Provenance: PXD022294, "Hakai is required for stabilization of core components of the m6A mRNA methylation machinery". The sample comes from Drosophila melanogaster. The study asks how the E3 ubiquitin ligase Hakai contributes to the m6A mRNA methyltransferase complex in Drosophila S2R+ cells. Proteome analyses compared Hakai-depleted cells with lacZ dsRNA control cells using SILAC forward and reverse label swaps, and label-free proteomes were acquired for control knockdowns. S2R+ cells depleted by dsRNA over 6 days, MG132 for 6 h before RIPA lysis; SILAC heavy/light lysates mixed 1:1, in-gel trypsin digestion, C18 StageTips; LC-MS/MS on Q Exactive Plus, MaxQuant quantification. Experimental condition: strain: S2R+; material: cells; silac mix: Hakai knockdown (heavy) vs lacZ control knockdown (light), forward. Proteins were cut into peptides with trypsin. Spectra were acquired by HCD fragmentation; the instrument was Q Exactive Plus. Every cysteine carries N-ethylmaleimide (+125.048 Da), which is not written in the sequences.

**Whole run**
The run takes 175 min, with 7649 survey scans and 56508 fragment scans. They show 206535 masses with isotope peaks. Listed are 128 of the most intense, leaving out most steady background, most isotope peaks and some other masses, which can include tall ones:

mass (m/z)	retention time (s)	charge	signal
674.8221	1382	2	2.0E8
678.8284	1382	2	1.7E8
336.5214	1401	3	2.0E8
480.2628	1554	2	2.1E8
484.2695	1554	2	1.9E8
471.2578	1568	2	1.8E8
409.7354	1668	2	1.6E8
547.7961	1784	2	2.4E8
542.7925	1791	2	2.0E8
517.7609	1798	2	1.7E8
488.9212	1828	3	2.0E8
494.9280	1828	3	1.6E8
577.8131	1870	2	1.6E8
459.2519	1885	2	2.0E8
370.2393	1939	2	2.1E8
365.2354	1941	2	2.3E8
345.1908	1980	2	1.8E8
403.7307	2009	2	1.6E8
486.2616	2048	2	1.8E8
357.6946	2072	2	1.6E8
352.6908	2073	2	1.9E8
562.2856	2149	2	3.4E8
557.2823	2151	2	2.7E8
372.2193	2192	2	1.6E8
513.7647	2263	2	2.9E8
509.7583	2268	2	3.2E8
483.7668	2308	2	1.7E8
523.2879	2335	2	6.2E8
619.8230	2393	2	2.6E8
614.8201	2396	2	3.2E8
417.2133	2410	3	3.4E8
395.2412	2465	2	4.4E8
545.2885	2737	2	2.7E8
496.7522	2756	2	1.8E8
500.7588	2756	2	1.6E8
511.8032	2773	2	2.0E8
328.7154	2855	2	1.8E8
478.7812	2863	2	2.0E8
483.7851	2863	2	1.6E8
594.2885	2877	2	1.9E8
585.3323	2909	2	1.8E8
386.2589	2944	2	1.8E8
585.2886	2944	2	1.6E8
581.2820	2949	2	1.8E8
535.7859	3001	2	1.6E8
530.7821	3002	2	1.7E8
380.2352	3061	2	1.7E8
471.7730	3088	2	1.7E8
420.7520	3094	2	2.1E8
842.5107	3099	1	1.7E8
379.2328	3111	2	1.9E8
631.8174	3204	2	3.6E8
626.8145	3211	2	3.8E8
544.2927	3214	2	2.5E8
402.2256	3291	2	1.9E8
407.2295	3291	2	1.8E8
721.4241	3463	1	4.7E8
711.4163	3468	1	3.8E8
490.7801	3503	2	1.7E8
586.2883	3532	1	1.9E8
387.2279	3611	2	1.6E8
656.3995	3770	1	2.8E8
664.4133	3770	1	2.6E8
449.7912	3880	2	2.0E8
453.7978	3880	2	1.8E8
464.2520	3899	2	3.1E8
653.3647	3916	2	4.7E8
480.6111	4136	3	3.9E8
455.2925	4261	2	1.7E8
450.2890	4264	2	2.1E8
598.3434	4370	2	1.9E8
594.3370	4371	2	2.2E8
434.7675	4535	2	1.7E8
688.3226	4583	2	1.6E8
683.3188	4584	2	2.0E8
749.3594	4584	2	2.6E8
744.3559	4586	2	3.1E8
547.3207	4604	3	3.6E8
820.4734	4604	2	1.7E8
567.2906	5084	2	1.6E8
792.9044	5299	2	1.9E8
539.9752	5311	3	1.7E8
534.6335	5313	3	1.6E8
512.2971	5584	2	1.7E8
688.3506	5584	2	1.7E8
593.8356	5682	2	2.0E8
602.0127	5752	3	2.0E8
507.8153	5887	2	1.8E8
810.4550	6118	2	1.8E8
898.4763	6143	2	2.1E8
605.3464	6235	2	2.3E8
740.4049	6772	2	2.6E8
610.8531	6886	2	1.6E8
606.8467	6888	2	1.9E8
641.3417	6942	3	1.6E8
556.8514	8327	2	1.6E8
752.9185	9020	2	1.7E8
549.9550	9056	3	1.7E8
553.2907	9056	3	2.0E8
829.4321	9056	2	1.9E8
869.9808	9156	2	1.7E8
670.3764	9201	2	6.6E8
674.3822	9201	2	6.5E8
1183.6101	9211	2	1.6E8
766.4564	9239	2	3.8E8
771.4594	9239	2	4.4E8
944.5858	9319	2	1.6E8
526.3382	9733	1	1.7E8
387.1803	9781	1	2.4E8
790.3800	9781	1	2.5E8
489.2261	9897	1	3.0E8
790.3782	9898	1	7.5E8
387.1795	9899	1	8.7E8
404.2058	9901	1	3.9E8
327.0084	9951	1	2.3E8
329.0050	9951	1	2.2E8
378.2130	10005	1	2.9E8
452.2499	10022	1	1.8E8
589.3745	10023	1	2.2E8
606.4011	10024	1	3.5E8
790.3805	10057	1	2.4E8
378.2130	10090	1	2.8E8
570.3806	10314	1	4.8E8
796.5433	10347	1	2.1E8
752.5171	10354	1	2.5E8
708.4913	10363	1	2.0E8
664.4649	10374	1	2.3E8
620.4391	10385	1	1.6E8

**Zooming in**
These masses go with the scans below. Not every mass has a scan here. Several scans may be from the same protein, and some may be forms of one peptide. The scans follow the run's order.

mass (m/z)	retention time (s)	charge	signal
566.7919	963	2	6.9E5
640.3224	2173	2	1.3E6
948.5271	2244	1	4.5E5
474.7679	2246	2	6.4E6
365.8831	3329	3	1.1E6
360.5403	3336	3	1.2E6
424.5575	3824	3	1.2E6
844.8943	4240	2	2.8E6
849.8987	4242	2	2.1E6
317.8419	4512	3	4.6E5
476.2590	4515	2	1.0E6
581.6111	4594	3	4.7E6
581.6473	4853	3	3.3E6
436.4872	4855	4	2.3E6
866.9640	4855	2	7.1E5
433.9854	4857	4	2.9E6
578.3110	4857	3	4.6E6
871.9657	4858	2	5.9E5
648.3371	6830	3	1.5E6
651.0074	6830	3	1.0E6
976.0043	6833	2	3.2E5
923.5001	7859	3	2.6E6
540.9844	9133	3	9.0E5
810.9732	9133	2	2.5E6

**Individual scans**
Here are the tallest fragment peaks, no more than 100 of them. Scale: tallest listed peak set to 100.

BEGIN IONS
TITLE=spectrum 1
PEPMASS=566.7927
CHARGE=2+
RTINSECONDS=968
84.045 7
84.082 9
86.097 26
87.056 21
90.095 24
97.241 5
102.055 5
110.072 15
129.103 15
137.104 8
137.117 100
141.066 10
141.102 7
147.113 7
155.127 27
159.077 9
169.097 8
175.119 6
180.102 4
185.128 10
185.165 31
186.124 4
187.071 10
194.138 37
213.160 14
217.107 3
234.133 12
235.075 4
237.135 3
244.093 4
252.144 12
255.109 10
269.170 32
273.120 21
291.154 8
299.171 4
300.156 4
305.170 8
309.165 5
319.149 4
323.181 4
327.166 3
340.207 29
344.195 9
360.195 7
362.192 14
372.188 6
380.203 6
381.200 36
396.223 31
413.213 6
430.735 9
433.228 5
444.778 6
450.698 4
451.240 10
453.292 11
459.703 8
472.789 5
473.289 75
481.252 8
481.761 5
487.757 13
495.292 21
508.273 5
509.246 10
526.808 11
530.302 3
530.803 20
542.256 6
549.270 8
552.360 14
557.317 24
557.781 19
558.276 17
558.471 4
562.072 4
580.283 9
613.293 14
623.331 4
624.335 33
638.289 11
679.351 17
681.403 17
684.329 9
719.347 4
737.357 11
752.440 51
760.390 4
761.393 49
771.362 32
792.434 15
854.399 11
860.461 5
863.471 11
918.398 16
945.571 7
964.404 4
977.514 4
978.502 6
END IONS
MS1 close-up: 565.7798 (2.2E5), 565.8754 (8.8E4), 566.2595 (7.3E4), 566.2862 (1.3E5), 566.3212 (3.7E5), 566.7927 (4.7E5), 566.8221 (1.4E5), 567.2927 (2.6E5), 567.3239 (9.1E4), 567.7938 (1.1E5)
Rank 1: GTNVHEVPNR[+10.0083] (99%)
Assigned peaks:
  84.045 Imm-E-H2O
  87.056 Imm-N
  102.055 Imm-E
  110.072 Imm-H
  141.066 b2-H2O
  159.077 b2
  185.128 y1
  255.109 b3-H2O
  273.120 b3
  299.171 y2
  344.195 a4
  372.188 b4
  381.200 y6 2+
  396.223 y3
  430.735 y7 2+
  481.252 a5
  487.757 y8 2+
  495.292 y4
  509.246 b5
  557.781 p-H2O 2+
  558.276 p-NH3 2+
  624.335 y5
  638.289 b6
  719.347 b7-H2O
  737.357 b7
  761.393 y6
  860.461 y7

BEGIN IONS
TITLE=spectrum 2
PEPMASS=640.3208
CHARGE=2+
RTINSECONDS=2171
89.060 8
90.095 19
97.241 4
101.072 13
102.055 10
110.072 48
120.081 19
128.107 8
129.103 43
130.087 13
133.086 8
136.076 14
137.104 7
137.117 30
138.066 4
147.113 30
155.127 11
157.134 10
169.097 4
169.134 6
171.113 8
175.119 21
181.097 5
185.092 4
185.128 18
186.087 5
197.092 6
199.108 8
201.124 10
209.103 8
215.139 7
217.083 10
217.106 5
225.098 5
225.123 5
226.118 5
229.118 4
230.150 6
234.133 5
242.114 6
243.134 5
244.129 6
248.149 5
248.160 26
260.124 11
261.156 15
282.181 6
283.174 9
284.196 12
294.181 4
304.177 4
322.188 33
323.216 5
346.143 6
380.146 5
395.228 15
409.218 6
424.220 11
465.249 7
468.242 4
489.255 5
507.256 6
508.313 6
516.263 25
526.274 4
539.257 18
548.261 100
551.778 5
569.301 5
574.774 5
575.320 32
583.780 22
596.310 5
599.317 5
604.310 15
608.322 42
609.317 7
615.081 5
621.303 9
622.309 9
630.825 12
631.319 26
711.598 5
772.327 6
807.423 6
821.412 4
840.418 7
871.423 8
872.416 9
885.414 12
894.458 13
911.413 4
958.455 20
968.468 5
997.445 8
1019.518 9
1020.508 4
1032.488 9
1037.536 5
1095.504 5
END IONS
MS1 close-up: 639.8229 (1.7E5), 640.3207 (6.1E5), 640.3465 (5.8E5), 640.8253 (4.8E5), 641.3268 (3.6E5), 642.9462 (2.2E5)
Rank 1: IAHSM[+15.9949]SEIFTK (99%)
Assigned peaks:
  102.055 Imm-E
  110.072 Imm-H
  120.081 Imm-F
  129.103 y1-H2O
  130.087 y1-NH3
  147.113 y1
  157.134 a2
  185.128 b2
  209.103 internal AH
  215.139 internal EI-CO
  217.083 internal SE
  225.098 internal HS
  225.123 internal EI-H2O
  230.150 y2-H2O
  243.134 internal EI
  248.160 y2
  304.177 b3-H2O
  322.188 b3
  395.228 y3
  409.218 b4
  508.313 y4
  516.263 y9-CH4SO 2+
  539.257 y9-H2O 2+
  548.261 y9 2+
  551.778 y10-CH4SO 2+
  574.774 y10-H2O 2+
  583.780 y10 2+
  608.322 p-CH4SO 2+
  631.319 p-H2O 2+
  772.327 b7
  807.423 y7-CH4SO
  821.412 b8-CH4SO
  871.423 y7
  885.414 b8
  894.458 y8-CH4SO
  958.455 y8
  1032.488 b9

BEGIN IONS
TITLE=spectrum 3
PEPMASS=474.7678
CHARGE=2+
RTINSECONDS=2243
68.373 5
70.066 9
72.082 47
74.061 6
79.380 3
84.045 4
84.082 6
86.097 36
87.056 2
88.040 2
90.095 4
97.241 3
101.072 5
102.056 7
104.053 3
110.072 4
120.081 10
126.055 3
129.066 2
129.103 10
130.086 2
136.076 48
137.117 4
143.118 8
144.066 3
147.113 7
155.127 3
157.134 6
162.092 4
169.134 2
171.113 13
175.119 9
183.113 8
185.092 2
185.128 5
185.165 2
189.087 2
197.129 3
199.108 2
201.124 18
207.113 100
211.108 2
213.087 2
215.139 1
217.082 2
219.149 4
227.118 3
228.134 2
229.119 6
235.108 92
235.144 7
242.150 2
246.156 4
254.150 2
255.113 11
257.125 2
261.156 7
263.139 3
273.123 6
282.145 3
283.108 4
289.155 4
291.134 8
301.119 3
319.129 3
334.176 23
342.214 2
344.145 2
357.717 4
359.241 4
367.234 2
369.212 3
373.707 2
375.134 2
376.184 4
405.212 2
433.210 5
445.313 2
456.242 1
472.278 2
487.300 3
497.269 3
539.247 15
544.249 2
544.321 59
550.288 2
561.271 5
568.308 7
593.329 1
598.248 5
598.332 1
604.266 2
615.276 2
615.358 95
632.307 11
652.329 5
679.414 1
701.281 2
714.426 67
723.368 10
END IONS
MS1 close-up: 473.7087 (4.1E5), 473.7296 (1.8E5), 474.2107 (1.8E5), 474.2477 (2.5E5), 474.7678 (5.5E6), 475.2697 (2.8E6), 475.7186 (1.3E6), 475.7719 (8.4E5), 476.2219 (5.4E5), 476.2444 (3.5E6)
Rank 1: AYVAGQIAR (99%)
Assigned peaks:
  72.082 Imm-V
  84.045 Imm-Q-NH3
  86.097 Imm-L/I
  101.072 Imm-Q
  129.066 internal AG
  136.076 Imm-Y
  143.118 internal VA-CO
  157.134 internal IA-CO
  171.113 internal VA
  175.119 y1
  185.128 internal IA
  207.113 a2
  228.134 internal VAG
  235.108 b2
  235.144 internal YV-CO
  242.150 internal QI
  246.156 y2
  257.125 internal AGQ
  263.139 internal YV
  334.176 b3
  342.214 y3-NH3
  357.717 y7 2+
  359.241 y3
  405.212 b4
  487.300 y4
  544.321 y5
  598.332 y6-NH3
  615.358 y6
  714.426 y7

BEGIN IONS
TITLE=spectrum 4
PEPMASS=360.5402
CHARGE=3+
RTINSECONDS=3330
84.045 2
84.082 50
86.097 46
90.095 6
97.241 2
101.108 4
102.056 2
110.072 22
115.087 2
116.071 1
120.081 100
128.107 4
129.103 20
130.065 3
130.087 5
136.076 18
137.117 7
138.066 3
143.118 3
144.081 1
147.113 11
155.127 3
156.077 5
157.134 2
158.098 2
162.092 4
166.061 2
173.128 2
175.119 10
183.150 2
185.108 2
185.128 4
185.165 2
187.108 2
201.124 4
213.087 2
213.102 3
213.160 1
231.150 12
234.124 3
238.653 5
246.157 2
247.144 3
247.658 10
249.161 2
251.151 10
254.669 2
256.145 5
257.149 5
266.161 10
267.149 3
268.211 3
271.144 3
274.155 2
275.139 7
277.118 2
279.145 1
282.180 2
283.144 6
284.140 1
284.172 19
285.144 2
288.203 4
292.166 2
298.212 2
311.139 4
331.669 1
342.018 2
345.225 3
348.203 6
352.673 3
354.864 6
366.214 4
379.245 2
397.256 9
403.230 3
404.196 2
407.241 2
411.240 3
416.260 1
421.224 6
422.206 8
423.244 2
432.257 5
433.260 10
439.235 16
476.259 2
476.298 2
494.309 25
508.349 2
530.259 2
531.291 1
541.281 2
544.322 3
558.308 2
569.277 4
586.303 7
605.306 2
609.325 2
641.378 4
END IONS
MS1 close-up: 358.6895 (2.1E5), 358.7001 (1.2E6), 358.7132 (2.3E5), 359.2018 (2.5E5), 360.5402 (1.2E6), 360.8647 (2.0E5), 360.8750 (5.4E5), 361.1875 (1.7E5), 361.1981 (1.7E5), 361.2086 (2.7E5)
Rank 1: KYFFPLHK (99%)
Assigned peaks:
  84.082 Imm-K-NH3
  86.097 Imm-L/I
  101.108 a1
  110.072 Imm-H
  120.081 Imm-F
  129.103 y1-H2O
  130.087 y1-NH3
  136.076 Imm-Y
  147.113 y1
  247.658 y4 2+
  251.151 internal LH
  266.161 y2-H2O
  274.155 b2-H2O
  275.139 b2-NH3
  283.144 internal YF-CO
  284.172 y2
  285.144 b4-NH3 2+
  292.166 b2
  311.139 internal YF
  348.203 internal PLH
  354.864 p-NH3 3+
  379.245 y3-H2O
  397.256 y3
  411.240 a3
  421.224 b3-H2O
  422.206 b3-NH3
  439.235 b3
  476.259 y7 2+
  476.298 y4-H2O
  494.309 y4
  558.308 a4
  569.277 b4-NH3
  586.303 b4
  641.378 y5

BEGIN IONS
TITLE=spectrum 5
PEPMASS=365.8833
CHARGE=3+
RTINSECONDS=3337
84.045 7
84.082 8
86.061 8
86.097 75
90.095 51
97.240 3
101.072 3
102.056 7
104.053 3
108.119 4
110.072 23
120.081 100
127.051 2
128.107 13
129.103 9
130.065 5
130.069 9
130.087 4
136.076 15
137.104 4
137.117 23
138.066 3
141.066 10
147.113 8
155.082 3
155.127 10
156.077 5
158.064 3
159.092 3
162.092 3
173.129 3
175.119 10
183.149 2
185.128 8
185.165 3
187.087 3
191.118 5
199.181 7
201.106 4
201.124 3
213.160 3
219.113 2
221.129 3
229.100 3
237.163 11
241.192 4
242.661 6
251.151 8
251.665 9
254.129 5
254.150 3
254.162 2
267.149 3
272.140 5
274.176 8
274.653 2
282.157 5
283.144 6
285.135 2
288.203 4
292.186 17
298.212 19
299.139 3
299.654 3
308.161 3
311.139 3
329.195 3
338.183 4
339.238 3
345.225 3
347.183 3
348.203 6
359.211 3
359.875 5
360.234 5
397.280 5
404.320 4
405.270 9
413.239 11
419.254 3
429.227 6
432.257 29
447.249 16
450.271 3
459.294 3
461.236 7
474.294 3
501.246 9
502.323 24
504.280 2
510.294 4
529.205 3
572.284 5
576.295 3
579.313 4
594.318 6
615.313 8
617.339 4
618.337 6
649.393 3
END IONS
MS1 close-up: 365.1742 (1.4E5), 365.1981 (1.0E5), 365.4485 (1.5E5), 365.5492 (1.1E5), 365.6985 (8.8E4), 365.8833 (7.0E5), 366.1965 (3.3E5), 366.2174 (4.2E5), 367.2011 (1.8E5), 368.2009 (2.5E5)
Rank 1: K[+8.0142]YFFPLHK[+8.0142] (45%)
Assigned peaks:
  86.097 Imm-L/I
  110.072 Imm-H
  120.081 Imm-F
  136.076 Imm-Y
  137.117 y1-H2O
  155.127 y1
  251.665 y4 2+
  274.176 y2-H2O
  292.186 y2
  348.203 internal PLH
  359.875 p-H2O 3+
  405.270 y3
  419.254 a3
  447.249 b3
  502.323 y4
  594.318 b4
  649.393 y5

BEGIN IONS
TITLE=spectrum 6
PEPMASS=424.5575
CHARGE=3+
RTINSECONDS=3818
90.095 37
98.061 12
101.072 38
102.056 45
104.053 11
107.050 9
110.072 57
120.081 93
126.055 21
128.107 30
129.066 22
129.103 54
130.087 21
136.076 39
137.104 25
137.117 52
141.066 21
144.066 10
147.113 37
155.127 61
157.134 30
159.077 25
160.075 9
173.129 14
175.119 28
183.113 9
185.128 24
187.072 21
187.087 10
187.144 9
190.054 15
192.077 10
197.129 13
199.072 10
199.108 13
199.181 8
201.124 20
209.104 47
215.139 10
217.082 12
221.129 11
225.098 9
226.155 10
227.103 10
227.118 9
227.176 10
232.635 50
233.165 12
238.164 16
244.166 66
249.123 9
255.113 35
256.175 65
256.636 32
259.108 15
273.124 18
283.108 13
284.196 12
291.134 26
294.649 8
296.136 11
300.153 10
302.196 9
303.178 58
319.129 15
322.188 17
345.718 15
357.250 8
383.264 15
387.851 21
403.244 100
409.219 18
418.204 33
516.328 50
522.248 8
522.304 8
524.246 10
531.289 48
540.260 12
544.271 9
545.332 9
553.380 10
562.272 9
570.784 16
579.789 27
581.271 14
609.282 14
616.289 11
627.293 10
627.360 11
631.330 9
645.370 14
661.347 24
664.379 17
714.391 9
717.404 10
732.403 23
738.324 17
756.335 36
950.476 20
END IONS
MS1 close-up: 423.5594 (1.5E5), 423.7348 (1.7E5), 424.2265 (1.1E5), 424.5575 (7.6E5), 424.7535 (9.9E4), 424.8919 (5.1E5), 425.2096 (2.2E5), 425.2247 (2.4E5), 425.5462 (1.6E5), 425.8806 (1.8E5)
Against scan 2, the neutral mass is about 7.98 Da lighter. The peaks in common include scan 2's b2, b3 and b4. Shifted by that mass, divided by the ion's charge: that scan's y8 to 950.476, y9 2+ to 544.271, y10 2+ to 579.789.
Rank 1: IAHSMSEIFTK[+8.0142] (99%)
Assigned peaks:
  102.056 Imm-E
  104.053 Imm-M
  110.072 Imm-H
  120.081 Imm-F
  137.117 y1-H2O
  155.127 y1
  157.134 a2
  185.128 b2
  238.164 y2-H2O
  256.175 y2
  296.136 internal AHS
  322.188 b3
  403.244 y3
  409.219 b4
  516.328 y4
  522.248 b5-H2O
  540.260 b5
  544.271 y9 2+
  570.784 y10-H2O 2+
  579.789 y10 2+
  609.282 b6-H2O
  627.293 b6
  627.360 y5-H2O
  645.370 y5
  714.391 y6-H2O
  732.403 y6
  738.324 b7-H2O
  756.335 b7
  950.476 y8

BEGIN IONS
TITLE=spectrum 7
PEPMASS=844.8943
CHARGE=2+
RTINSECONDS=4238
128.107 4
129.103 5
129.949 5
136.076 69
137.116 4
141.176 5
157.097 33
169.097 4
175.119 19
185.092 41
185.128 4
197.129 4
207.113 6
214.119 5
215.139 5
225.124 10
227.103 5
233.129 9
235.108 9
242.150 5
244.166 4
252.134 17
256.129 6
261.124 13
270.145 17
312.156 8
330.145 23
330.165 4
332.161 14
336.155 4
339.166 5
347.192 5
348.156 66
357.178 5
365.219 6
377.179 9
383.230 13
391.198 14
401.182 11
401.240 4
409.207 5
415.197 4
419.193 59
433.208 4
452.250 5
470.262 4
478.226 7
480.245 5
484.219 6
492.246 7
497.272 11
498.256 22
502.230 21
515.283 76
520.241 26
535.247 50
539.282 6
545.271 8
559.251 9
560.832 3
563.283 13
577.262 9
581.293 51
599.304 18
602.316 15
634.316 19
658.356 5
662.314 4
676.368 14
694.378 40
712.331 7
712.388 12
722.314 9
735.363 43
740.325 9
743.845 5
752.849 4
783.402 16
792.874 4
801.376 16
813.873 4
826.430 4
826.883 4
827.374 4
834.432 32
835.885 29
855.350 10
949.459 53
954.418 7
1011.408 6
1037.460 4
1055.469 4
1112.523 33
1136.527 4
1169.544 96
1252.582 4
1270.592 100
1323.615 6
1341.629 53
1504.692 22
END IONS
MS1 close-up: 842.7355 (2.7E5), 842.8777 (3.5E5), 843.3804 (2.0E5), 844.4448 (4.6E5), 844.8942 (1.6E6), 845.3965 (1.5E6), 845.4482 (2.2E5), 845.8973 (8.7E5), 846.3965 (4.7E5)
Rank 1: SPYATGYDVTVGTSDR (99%)
Assigned peaks:
  136.076 Imm-Y
  157.097 a2
  175.119 y1
  185.092 b2
  207.113 internal YA-CO
  233.129 internal PY-CO
  235.108 internal YA
  261.124 internal PY
  330.145 b3-H2O
  332.161 internal PYA
  336.155 internal YAT
  348.156 b3
  377.179 y3
  391.198 a4
  401.182 b4-H2O
  409.207 y8-NH3 2+
  419.193 b4
  433.208 internal PYAT
  478.226 y4
  492.246 a5
  502.230 b5-H2O
  520.241 b5
  535.247 y5
  559.251 b6-H2O
  577.262 b6
  634.316 y6
  662.314 y13-H2O 2+
  712.331 a7
  722.314 b7-H2O
  735.363 y7
  740.325 b7
  743.845 y14-H2O 2+
  752.849 y14 2+
  801.376 y15 2+
  834.432 y8
  835.885 p-H2O 2+
  855.350 b8
  949.459 y9
  954.418 b9
  1037.460 b10-H2O
  1055.469 b10
  1112.523 y10
  1136.527 b11-H2O
  1169.544 y11
  1252.582 y12-H2O
  1270.592 y12
  1323.615 y13-H2O
  1341.629 y13
  1504.692 y14

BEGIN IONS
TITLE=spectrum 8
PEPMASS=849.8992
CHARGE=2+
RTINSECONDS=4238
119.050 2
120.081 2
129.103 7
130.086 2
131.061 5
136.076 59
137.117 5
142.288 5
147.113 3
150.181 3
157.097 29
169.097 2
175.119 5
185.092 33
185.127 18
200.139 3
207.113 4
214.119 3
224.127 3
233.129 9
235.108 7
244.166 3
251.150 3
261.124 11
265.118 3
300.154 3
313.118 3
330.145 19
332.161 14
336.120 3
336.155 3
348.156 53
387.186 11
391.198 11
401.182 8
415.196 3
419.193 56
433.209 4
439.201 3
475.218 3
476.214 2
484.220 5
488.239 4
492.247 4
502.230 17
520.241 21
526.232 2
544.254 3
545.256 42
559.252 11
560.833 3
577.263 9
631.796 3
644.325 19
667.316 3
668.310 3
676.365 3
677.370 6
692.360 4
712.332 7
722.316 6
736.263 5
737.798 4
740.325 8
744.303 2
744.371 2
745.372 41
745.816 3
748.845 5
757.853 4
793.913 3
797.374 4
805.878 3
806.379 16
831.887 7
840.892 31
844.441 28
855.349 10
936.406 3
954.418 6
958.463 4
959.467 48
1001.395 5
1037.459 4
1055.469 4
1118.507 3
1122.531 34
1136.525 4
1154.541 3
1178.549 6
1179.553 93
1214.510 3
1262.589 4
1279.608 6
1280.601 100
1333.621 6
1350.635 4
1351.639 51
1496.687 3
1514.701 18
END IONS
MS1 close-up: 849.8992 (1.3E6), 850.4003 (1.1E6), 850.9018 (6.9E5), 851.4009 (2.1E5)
Compared with scan 7, this peptide measures about 10.01 Da heavier. Shared peaks include that scan's b3, b4, b5, b6, b7, b8, b9 and b10. Moved by the same mass: that scan's y1 to 185.127, y3 to 387.186, y4 to 488.239, y5 to 545.256, y6 to 644.325.
Rank 1: SPYATGYDVTVGTSDR[+10.0083] (99%)
Assigned peaks:
  136.076 Imm-Y
  157.097 a2
  185.092 b2
  185.127 y1
  207.113 internal YA-CO
  233.129 internal PY-CO
  235.108 internal YA
  261.124 internal PY
  300.154 y2
  330.145 b3-H2O
  332.161 internal PYA
  336.120 internal GYD
  336.155 internal YAT
  348.156 b3
  387.186 y3
  391.198 a4
  401.182 b4-H2O
  419.193 b4
  433.209 internal PYAT
  488.239 y4
  492.247 a5
  502.230 b5-H2O
  520.241 b5
  545.256 y5
  559.252 b6-H2O
  577.263 b6
  631.796 y12-H2O 2+
  644.325 y6
  667.316 y13-H2O 2+
  712.332 a7
  722.316 b7-H2O
  740.325 b7
  745.372 y7
  748.845 y14-H2O 2+
  757.853 y14 2+
  797.374 y15-H2O 2+
  806.379 y15 2+
  840.892 p-H2O 2+
  844.441 y8
  855.349 b8
  936.406 b9-H2O
  954.418 b9
  959.467 y9
  1037.459 b10-H2O
  1055.469 b10
  1122.531 y10
  1136.525 b11-H2O
  1154.541 b11
  1179.553 y11
  1262.589 y12-H2O
  1280.601 y12
  1333.621 y13-H2O
  1351.639 y13
  1496.687 y14-H2O
  1514.701 y14

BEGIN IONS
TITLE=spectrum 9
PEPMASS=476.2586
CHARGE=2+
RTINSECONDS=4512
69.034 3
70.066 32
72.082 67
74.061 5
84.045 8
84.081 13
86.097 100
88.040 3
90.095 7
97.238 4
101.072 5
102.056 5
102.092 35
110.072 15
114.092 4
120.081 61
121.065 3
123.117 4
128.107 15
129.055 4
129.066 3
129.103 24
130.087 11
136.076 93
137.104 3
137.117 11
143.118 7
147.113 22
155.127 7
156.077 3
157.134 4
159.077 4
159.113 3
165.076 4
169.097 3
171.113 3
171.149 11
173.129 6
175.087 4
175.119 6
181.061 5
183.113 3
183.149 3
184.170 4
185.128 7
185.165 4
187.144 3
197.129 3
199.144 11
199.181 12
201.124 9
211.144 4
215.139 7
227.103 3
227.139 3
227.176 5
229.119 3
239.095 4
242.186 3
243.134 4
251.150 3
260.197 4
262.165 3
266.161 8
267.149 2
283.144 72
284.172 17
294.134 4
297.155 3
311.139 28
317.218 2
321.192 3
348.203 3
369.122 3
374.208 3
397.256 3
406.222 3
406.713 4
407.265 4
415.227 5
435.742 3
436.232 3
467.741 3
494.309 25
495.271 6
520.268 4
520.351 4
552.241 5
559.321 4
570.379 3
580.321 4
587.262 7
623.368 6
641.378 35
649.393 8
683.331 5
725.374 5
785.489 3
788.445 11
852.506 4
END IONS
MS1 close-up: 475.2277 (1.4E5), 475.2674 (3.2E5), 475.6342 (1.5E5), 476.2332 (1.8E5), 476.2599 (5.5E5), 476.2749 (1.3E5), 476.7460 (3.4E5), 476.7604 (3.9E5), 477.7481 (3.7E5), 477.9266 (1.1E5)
Relative to scan 4, this peptide measures about 128.10 Da lighter. The peaks in common include scan 4's y1, y2, y3, y4 and y5. Shifted by that mass: that scan's b3 to 311.139 (b2 here).
Rank 1: YFFPLHK (99%)
Assigned peaks:
  70.066 Imm-P
  84.081 Imm-K-NH3
  86.097 Imm-L/I
  110.072 Imm-H
  120.081 Imm-F
  129.103 y1-H2O
  130.087 y1-NH3
  136.076 Imm-Y
  147.113 y1
  183.149 internal PL-CO
  211.144 internal PL
  251.150 internal LH
  266.161 y2-H2O
  283.144 a2
  284.172 y2
  311.139 b2
  321.192 y5 2+
  348.203 internal PLH
  397.256 y3
  467.741 p-NH3 2+
  494.309 y4
  495.271 internal FPLH
  641.378 y5
  788.445 y6

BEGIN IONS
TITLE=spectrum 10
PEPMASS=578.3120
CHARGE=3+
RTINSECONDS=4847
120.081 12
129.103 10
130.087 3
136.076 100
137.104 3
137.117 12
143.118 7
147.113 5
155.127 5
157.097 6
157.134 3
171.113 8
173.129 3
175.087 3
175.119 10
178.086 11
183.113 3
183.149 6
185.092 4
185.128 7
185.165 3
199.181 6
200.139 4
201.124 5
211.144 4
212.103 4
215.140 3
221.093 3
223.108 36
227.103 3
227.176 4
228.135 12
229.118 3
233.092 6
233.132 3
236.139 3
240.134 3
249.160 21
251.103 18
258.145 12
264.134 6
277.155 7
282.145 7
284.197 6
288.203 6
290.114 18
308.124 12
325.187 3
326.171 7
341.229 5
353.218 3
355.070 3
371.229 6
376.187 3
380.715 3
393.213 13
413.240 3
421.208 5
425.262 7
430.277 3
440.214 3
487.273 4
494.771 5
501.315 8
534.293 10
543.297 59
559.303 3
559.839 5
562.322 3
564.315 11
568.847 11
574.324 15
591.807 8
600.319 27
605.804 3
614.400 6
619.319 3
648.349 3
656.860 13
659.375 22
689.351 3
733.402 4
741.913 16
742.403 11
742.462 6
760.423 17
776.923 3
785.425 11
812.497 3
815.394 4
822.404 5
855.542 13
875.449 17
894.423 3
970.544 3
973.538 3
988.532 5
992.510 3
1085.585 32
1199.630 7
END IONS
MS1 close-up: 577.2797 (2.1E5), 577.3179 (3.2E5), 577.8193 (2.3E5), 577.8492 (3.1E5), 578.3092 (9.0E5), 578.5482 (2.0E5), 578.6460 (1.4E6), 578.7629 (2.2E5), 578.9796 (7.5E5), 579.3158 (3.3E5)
Rank 1: YSGLLNPLDTPHHLR (99%)
Assigned peaks:
  136.076 Imm-Y
  143.118 internal GL-CO
  171.113 internal GL
  175.119 y1
  183.149 internal PL-CO
  199.181 internal LL-CO
  200.139 internal LN-CO
  201.124 internal LD-CO
  211.144 internal PL
  212.103 internal NP
  223.108 a2
  227.176 internal LL
  228.135 internal LN
  229.118 internal LD
  233.092 b2-H2O
  240.134 internal SGL-H2O
  251.103 b2
  258.145 internal SGL
  284.197 internal GLL
  288.203 y2
  290.114 b3-H2O
  308.124 b3
  325.187 internal LNP
  326.171 internal PLD
  371.229 internal SGLL
  380.715 y6 2+
  393.213 a4
  421.208 b4
  425.262 y3
  440.214 internal NPLD
  494.771 y8 2+
  534.293 b5
  543.297 y9 2+
  562.322 y4
  591.807 y10-NH3 2+
  600.319 y10 2+
  648.349 y11-NH3 2+
  656.860 y11 2+
  659.375 y5
  733.402 y13-NH3 2+
  741.913 y13 2+
  760.423 y6
  776.923 y14-NH3 2+
  785.425 y14 2+
  875.449 y7
  988.532 y8
  1085.585 y9
  1199.630 y10

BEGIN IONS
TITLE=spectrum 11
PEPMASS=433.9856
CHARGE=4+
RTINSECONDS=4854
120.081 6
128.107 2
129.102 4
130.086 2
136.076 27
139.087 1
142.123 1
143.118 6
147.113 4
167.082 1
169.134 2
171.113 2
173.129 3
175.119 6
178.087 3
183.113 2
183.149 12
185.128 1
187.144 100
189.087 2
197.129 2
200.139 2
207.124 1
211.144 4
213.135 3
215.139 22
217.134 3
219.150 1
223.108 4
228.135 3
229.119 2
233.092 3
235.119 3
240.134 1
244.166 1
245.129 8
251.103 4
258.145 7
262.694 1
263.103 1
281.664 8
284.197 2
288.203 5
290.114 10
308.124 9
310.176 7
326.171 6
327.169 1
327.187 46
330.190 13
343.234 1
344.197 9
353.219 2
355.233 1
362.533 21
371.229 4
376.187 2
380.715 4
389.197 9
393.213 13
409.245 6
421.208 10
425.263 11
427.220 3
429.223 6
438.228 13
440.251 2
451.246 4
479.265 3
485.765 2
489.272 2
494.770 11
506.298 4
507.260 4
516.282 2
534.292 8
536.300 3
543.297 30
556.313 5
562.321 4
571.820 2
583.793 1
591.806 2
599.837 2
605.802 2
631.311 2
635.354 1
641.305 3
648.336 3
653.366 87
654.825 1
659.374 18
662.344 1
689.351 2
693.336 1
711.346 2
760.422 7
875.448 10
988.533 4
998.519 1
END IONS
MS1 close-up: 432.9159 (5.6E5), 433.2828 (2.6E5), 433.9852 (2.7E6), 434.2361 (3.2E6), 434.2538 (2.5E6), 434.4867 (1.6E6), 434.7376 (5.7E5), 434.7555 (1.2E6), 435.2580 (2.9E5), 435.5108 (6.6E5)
Same neutral mass as scan 10, in a different charge state and at about the same time. The peaks in common include scan 10's y4, y5, y6, y6 2+, y7, y8, y8 2+ and y9 2+.
Rank 1: YSGLLNPLDTPHHLR (99%)
Assigned peaks:
  136.076 Imm-Y
  175.119 y1
  213.135 y3 2+
  223.108 a2
  233.092 b2-H2O
  240.134 internal SGL-H2O
  251.103 b2
  258.145 internal SGL
  281.664 y4 2+
  284.197 internal GLL
  288.203 y2
  290.114 b3-H2O
  308.124 b3
  326.171 internal PLD
  330.190 y5 2+
  362.533 y9 3+
  371.229 internal SGLL
  380.715 y6 2+
  393.213 a4
  421.208 b4
  425.263 y3
  427.220 internal PLDT
  429.223 y7-H2O 2+
  438.228 y7 2+
  485.765 y8-H2O 2+
  494.770 y8 2+
  506.298 a5
  516.282 b5-H2O
  534.292 b5
  543.297 y9 2+
  562.321 y4
  591.806 y10-NH3 2+
  631.311 b6-NH3
  648.336 b6
  659.374 y5
  760.422 y6
  875.448 y7
  988.533 y8

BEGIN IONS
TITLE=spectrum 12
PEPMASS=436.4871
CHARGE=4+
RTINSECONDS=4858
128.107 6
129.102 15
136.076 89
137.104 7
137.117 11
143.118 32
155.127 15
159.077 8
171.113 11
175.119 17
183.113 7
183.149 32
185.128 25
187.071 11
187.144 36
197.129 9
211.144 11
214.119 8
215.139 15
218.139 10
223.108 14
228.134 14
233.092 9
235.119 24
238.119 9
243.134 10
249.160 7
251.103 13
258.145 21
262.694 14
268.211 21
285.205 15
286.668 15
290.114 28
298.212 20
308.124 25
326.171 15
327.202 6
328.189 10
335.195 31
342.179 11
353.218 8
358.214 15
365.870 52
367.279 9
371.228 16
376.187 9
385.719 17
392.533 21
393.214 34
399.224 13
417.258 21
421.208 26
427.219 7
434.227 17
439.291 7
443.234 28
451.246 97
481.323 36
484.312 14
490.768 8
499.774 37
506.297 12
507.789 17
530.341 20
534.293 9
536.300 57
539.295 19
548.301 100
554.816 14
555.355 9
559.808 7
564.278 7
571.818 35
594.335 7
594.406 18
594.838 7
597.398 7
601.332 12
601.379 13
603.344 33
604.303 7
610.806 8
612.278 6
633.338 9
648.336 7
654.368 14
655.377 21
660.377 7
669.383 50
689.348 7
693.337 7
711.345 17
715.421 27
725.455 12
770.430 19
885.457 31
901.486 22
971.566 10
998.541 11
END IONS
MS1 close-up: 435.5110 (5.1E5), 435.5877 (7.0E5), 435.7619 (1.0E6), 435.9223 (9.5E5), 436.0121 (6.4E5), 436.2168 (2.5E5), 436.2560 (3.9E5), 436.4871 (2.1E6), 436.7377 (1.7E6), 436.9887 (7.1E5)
Compared with scan 10, this peptide measures about 10.01 Da heavier. The peaks in common include scan 10's b2, b3, b4 and b5. Moved by the same mass, divided by the ion's charge: scan 10's y1 to 185.128, y2 to 298.212, y5 to 669.383, y6 to 770.430, y6 2+ to 385.719.
Rank 1: YSGLLNPLDTPHHLR[+10.0083] (99%)
Assigned peaks:
  136.076 Imm-Y
  185.128 y1
  218.139 y3 2+
  223.108 a2
  233.092 b2-H2O
  251.103 b2
  258.145 internal SGL
  286.668 y4 2+
  290.114 b3-H2O
  298.212 y2
  308.124 b3
  326.171 internal PLD
  335.195 y5 2+
  365.870 y9 3+
  371.228 internal SGLL
  385.719 y6 2+
  393.214 a4
  417.258 y3-H2O
  421.208 b4
  427.219 internal PLDT
  434.227 y7-H2O 2+
  443.234 y7 2+
  490.768 y8-H2O 2+
  499.774 y8 2+
  506.297 a5
  534.293 b5
  539.295 y9-H2O 2+
  548.301 y9 2+
  648.336 b6
  669.383 y5
  770.430 y6
  885.457 y7
  998.541 y8

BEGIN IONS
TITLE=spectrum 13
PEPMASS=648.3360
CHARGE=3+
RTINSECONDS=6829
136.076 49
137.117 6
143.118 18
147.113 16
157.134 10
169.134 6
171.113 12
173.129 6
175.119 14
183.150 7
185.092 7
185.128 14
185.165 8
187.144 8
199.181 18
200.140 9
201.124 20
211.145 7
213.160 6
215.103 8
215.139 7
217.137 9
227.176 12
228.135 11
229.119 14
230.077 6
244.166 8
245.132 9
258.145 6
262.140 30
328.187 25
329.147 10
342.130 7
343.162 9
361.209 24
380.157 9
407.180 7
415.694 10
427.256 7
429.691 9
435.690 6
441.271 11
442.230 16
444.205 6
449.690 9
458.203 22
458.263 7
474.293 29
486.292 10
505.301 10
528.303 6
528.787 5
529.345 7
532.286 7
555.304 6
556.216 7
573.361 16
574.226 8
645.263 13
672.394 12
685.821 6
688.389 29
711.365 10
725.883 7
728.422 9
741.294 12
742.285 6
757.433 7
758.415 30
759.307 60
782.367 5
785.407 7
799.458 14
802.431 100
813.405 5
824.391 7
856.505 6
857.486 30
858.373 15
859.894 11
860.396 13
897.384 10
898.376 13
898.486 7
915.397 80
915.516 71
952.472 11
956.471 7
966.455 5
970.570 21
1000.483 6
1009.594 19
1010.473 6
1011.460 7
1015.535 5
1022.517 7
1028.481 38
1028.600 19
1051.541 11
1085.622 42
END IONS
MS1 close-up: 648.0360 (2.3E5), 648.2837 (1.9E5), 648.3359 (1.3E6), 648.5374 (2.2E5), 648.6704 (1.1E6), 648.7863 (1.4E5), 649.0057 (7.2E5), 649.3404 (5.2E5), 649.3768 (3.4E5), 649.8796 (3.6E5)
Rank 1: EGHSYANVGLLNDVLVDK (99%)
Assigned peaks:
  136.076 Imm-Y
  143.118 internal GL-CO
  147.113 y1
  171.113 internal GL
  185.165 internal VL-CO
  199.181 internal LL-CO
  200.140 internal LN-CO
  213.160 internal VL
  215.103 internal DV
  227.176 internal LL
  228.135 internal LN
  230.077 internal ND
  262.140 y2
  328.187 internal DVL
  329.147 internal NDV
  343.162 internal LND
  361.209 y3
  380.157 b7 2+
  427.256 internal DVLV
  429.691 b8 2+
  442.230 internal LNDV
  449.690 b9-NH3 2+
  458.203 b9 2+
  458.263 y8 2+
  474.293 y4
  556.216 b5-H2O
  573.361 y5
  574.226 b5
  645.263 b6
  685.821 b13 2+
  688.389 y6
  741.294 b7-H2O
  742.285 b7-NH3
  759.307 b7
  785.407 y7-NH3
  802.431 y7
  858.373 b8
  897.384 b9-H2O
  898.376 b9-NH3
  898.486 y8-NH3
  915.397 b9
  915.516 y8
  1000.483 a10
  1010.473 b10-H2O
  1011.460 b10-NH3
  1028.481 b10
  1028.600 y9
  1085.622 y10

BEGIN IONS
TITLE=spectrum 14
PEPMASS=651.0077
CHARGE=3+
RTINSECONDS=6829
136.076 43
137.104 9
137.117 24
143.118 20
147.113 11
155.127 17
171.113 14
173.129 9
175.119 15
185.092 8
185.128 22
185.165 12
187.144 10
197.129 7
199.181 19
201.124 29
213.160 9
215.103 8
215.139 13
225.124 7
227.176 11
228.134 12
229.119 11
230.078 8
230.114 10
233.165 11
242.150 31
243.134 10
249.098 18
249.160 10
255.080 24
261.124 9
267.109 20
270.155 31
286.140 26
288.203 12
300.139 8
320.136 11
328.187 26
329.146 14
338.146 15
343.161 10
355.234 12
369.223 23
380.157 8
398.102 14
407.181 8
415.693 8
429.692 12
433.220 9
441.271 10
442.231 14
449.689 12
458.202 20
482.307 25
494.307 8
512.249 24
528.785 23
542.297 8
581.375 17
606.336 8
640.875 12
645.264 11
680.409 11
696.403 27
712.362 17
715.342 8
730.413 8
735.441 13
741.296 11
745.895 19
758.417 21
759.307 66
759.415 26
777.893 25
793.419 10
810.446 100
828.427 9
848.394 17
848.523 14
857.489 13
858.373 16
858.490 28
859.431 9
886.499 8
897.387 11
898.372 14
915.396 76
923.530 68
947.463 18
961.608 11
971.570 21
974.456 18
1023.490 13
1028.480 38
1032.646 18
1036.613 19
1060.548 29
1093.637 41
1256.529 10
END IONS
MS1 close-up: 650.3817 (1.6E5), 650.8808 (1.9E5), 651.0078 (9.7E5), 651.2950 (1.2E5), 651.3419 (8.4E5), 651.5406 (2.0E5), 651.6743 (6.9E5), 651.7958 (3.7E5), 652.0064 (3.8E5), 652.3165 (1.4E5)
Against scan 13, this peptide measures about 8.02 Da heavier. The peaks in common include that scan's b6, b7, b7 2+, b8, b8 2+, b9, b9 2+ and b10. Shifted by that mass: scan 13's y1 to 155.127, y2 to 270.155, y3 to 369.223, y4 to 482.307, y5 to 581.375.
Rank 1: EGHSYANVGLLNDVLVDK[+8.0142] (95%)
Assigned peaks:
  136.076 Imm-Y
  137.117 y1-H2O
  155.127 y1
  270.155 y2
  328.187 internal DVL
  329.146 internal NDV
  343.161 internal LND
  369.223 y3
  380.157 b7 2+
  429.692 b8 2+
  442.231 internal LNDV
  449.689 b9-NH3 2+
  458.202 b9 2+
  482.307 y4
  581.375 y5
  645.264 b6
  696.403 y6
  741.296 b7-H2O
  759.307 b7
  793.419 y7-NH3
  810.446 y7
  858.373 b8
  897.387 b9-H2O
  898.372 b9-NH3
  915.396 b9
  923.530 y8
  1028.480 b10
  1036.613 y9
  1093.637 y10

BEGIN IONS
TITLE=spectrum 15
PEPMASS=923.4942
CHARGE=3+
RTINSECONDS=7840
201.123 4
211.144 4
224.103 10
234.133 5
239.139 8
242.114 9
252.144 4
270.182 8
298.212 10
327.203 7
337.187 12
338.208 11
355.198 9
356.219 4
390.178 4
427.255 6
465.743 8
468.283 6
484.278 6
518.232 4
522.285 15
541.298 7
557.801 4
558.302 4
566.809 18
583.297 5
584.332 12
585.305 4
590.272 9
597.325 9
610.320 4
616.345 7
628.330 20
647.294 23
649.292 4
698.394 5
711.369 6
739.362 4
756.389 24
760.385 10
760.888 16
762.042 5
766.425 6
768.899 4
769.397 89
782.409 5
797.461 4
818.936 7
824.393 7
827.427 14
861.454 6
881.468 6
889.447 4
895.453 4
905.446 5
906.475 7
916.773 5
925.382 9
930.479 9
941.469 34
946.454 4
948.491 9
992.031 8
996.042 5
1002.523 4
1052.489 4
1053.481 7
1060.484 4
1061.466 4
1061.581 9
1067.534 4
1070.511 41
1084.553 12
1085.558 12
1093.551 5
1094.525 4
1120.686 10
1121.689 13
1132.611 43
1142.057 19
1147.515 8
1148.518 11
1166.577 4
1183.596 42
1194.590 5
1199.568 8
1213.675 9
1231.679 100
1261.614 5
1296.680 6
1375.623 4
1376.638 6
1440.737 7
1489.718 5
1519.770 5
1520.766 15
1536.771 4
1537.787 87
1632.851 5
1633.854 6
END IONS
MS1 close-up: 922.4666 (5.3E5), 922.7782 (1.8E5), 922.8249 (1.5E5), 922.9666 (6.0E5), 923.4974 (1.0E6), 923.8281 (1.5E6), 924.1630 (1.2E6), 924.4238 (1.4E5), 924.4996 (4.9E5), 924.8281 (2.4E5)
Rank 1: DK[+8.0142]PNPSTLSIAVPGSILENAQSNELR[+10.0083] (99%)
Assigned peaks:
  201.123 internal LS
  224.103 internal PGS-H2O
  234.133 b2-H2O
  242.114 internal PGS
  252.144 b2
  298.212 y2
  338.208 internal ILE-H2O
  355.198 internal PGSI
  356.219 internal ILE
  427.255 y3
  465.743 b9-H2O 2+
  468.283 internal PGSIL
  522.285 b10-H2O 2+
  541.298 y4
  557.801 b11-H2O 2+
  558.302 b11-H2O 2+ isotope
  566.809 b11 2+
  583.297 y10-H2O 2+
  597.325 internal PGSILE
  610.320 y5-H2O
  616.345 b12 2+
  628.330 y5
  739.362 y6-NH3
  756.389 y6
  760.385 y14-H2O 2+
  760.888 y14-NH3 2+
  769.397 y14 2+
  818.936 y15 2+
  827.427 y7
  861.454 b8
  930.479 b9-H2O
  941.469 y8
  948.491 b9
  1053.481 y9-NH3
  1061.581 b10
  1070.511 y9
  1132.611 b11
  1166.577 y10-NH3
  1183.596 y10
  1213.675 b12-H2O
  1231.679 b12
  1296.680 y11
  1440.737 y13
  1519.770 y14-H2O
  1520.766 y14-NH3
  1537.787 y14

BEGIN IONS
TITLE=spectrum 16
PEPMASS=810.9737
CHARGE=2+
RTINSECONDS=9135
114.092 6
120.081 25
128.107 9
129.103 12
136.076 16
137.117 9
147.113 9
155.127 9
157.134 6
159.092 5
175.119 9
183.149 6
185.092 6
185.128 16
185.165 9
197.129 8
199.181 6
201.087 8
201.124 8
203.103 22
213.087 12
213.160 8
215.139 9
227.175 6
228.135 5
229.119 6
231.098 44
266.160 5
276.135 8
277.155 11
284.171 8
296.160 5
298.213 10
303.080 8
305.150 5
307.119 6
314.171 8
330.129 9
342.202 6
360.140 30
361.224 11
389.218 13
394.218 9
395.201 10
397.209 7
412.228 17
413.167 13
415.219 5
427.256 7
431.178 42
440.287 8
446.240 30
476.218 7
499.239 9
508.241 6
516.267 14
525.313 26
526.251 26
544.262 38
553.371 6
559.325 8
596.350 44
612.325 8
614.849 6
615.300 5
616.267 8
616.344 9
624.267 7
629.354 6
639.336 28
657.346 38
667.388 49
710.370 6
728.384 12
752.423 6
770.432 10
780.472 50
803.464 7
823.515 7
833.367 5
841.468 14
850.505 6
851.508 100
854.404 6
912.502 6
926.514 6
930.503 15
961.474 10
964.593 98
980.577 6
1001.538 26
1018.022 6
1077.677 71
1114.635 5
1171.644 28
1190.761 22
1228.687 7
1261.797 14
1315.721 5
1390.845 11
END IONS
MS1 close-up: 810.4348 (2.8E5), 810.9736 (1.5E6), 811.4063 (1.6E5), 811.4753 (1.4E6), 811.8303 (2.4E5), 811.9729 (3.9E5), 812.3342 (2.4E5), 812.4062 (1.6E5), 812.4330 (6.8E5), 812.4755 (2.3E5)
Rank 1: TEEALLIALAALQEK[+8.0142] (99%)
Assigned peaks:
  137.117 y1-H2O
  155.127 y1
  157.134 internal AL-CO
  185.128 internal AL
  199.181 internal LL-CO
  201.087 internal EA
  203.103 a2
  213.087 b2-H2O
  227.175 internal LL
  231.098 b2
  266.160 y2-H2O
  284.171 y2
  296.160 internal EAL-H2O
  298.213 internal ALL
  314.171 internal EAL
  330.129 internal EEA
  360.140 b3
  394.218 y3-H2O
  395.201 y3-NH3
  412.228 y3
  413.167 b4-H2O
  427.256 internal EALL
  431.178 b4
  516.267 a5
  525.313 y4
  526.251 b5-H2O
  544.262 b5
  596.350 y5
  629.354 a6
  639.336 b6-H2O
  657.346 b6
  667.388 y6
  752.423 b7-H2O
  770.432 b7
  780.472 y7
  841.468 b8
  851.508 y8
  964.593 y9
  1077.677 y10
  1190.761 y11
  1261.797 y12
  1390.845 y13

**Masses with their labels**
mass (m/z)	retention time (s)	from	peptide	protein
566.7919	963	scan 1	GTNVHEVPNR[+10.0083]	ptch
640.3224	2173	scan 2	IAHSM[+15.9949]SEIFTK	ptch
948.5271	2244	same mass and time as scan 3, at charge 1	AYVAGQIAR	ptch
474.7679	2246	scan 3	AYVAGQIAR	ptch
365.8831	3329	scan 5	K[+8.0142]YFFPLHK[+8.0142] (only a guess)	ptch, if the peptide is right
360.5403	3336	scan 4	KYFFPLHK	ptch
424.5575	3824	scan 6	IAHSMSEIFTK[+8.0142]	ptch
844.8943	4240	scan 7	SPYATGYDVTVGTSDR	ptch
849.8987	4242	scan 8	SPYATGYDVTVGTSDR[+10.0083]	ptch
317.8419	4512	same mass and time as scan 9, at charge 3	YFFPLHK	ptch
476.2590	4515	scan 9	YFFPLHK	ptch
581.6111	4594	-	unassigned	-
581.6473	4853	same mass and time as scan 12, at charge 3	YSGLLNPLDTPHHLR[+10.0083]	ptch
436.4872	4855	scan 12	YSGLLNPLDTPHHLR[+10.0083]	ptch
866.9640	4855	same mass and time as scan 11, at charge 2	YSGLLNPLDTPHHLR	ptch
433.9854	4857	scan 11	YSGLLNPLDTPHHLR	ptch
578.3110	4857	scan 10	YSGLLNPLDTPHHLR	ptch
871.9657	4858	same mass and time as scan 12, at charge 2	YSGLLNPLDTPHHLR[+10.0083]	ptch
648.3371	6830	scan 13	EGHSYANVGLLNDVLVDK	ptch
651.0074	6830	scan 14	EGHSYANVGLLNDVLVDK[+8.0142]	ptch
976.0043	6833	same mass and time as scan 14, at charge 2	EGHSYANVGLLNDVLVDK[+8.0142]	ptch
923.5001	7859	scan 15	DK[+8.0142]PNPSTLSIAVPGSILENAQSNELR[+10.0083]	ptch
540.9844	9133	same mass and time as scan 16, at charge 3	TEEALLIALAALQEK[+8.0142]	ptch
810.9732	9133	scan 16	TEEALLIALAALQEK[+8.0142]	ptch

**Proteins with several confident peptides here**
- Scans 1, 2, 3, 4, 6, 7, 8, 9, 10, 11, 12, 13, 14, 15 and 16: 10 peptides of 28S rRNA (uridine-N(3))-methyltransferase (ptch, A1Z830). These scans cover residues 67-101, 163-170, 174-188, 207-224, 270-306 and 359-373 of its 485 residues. Scan 5 may belong here too.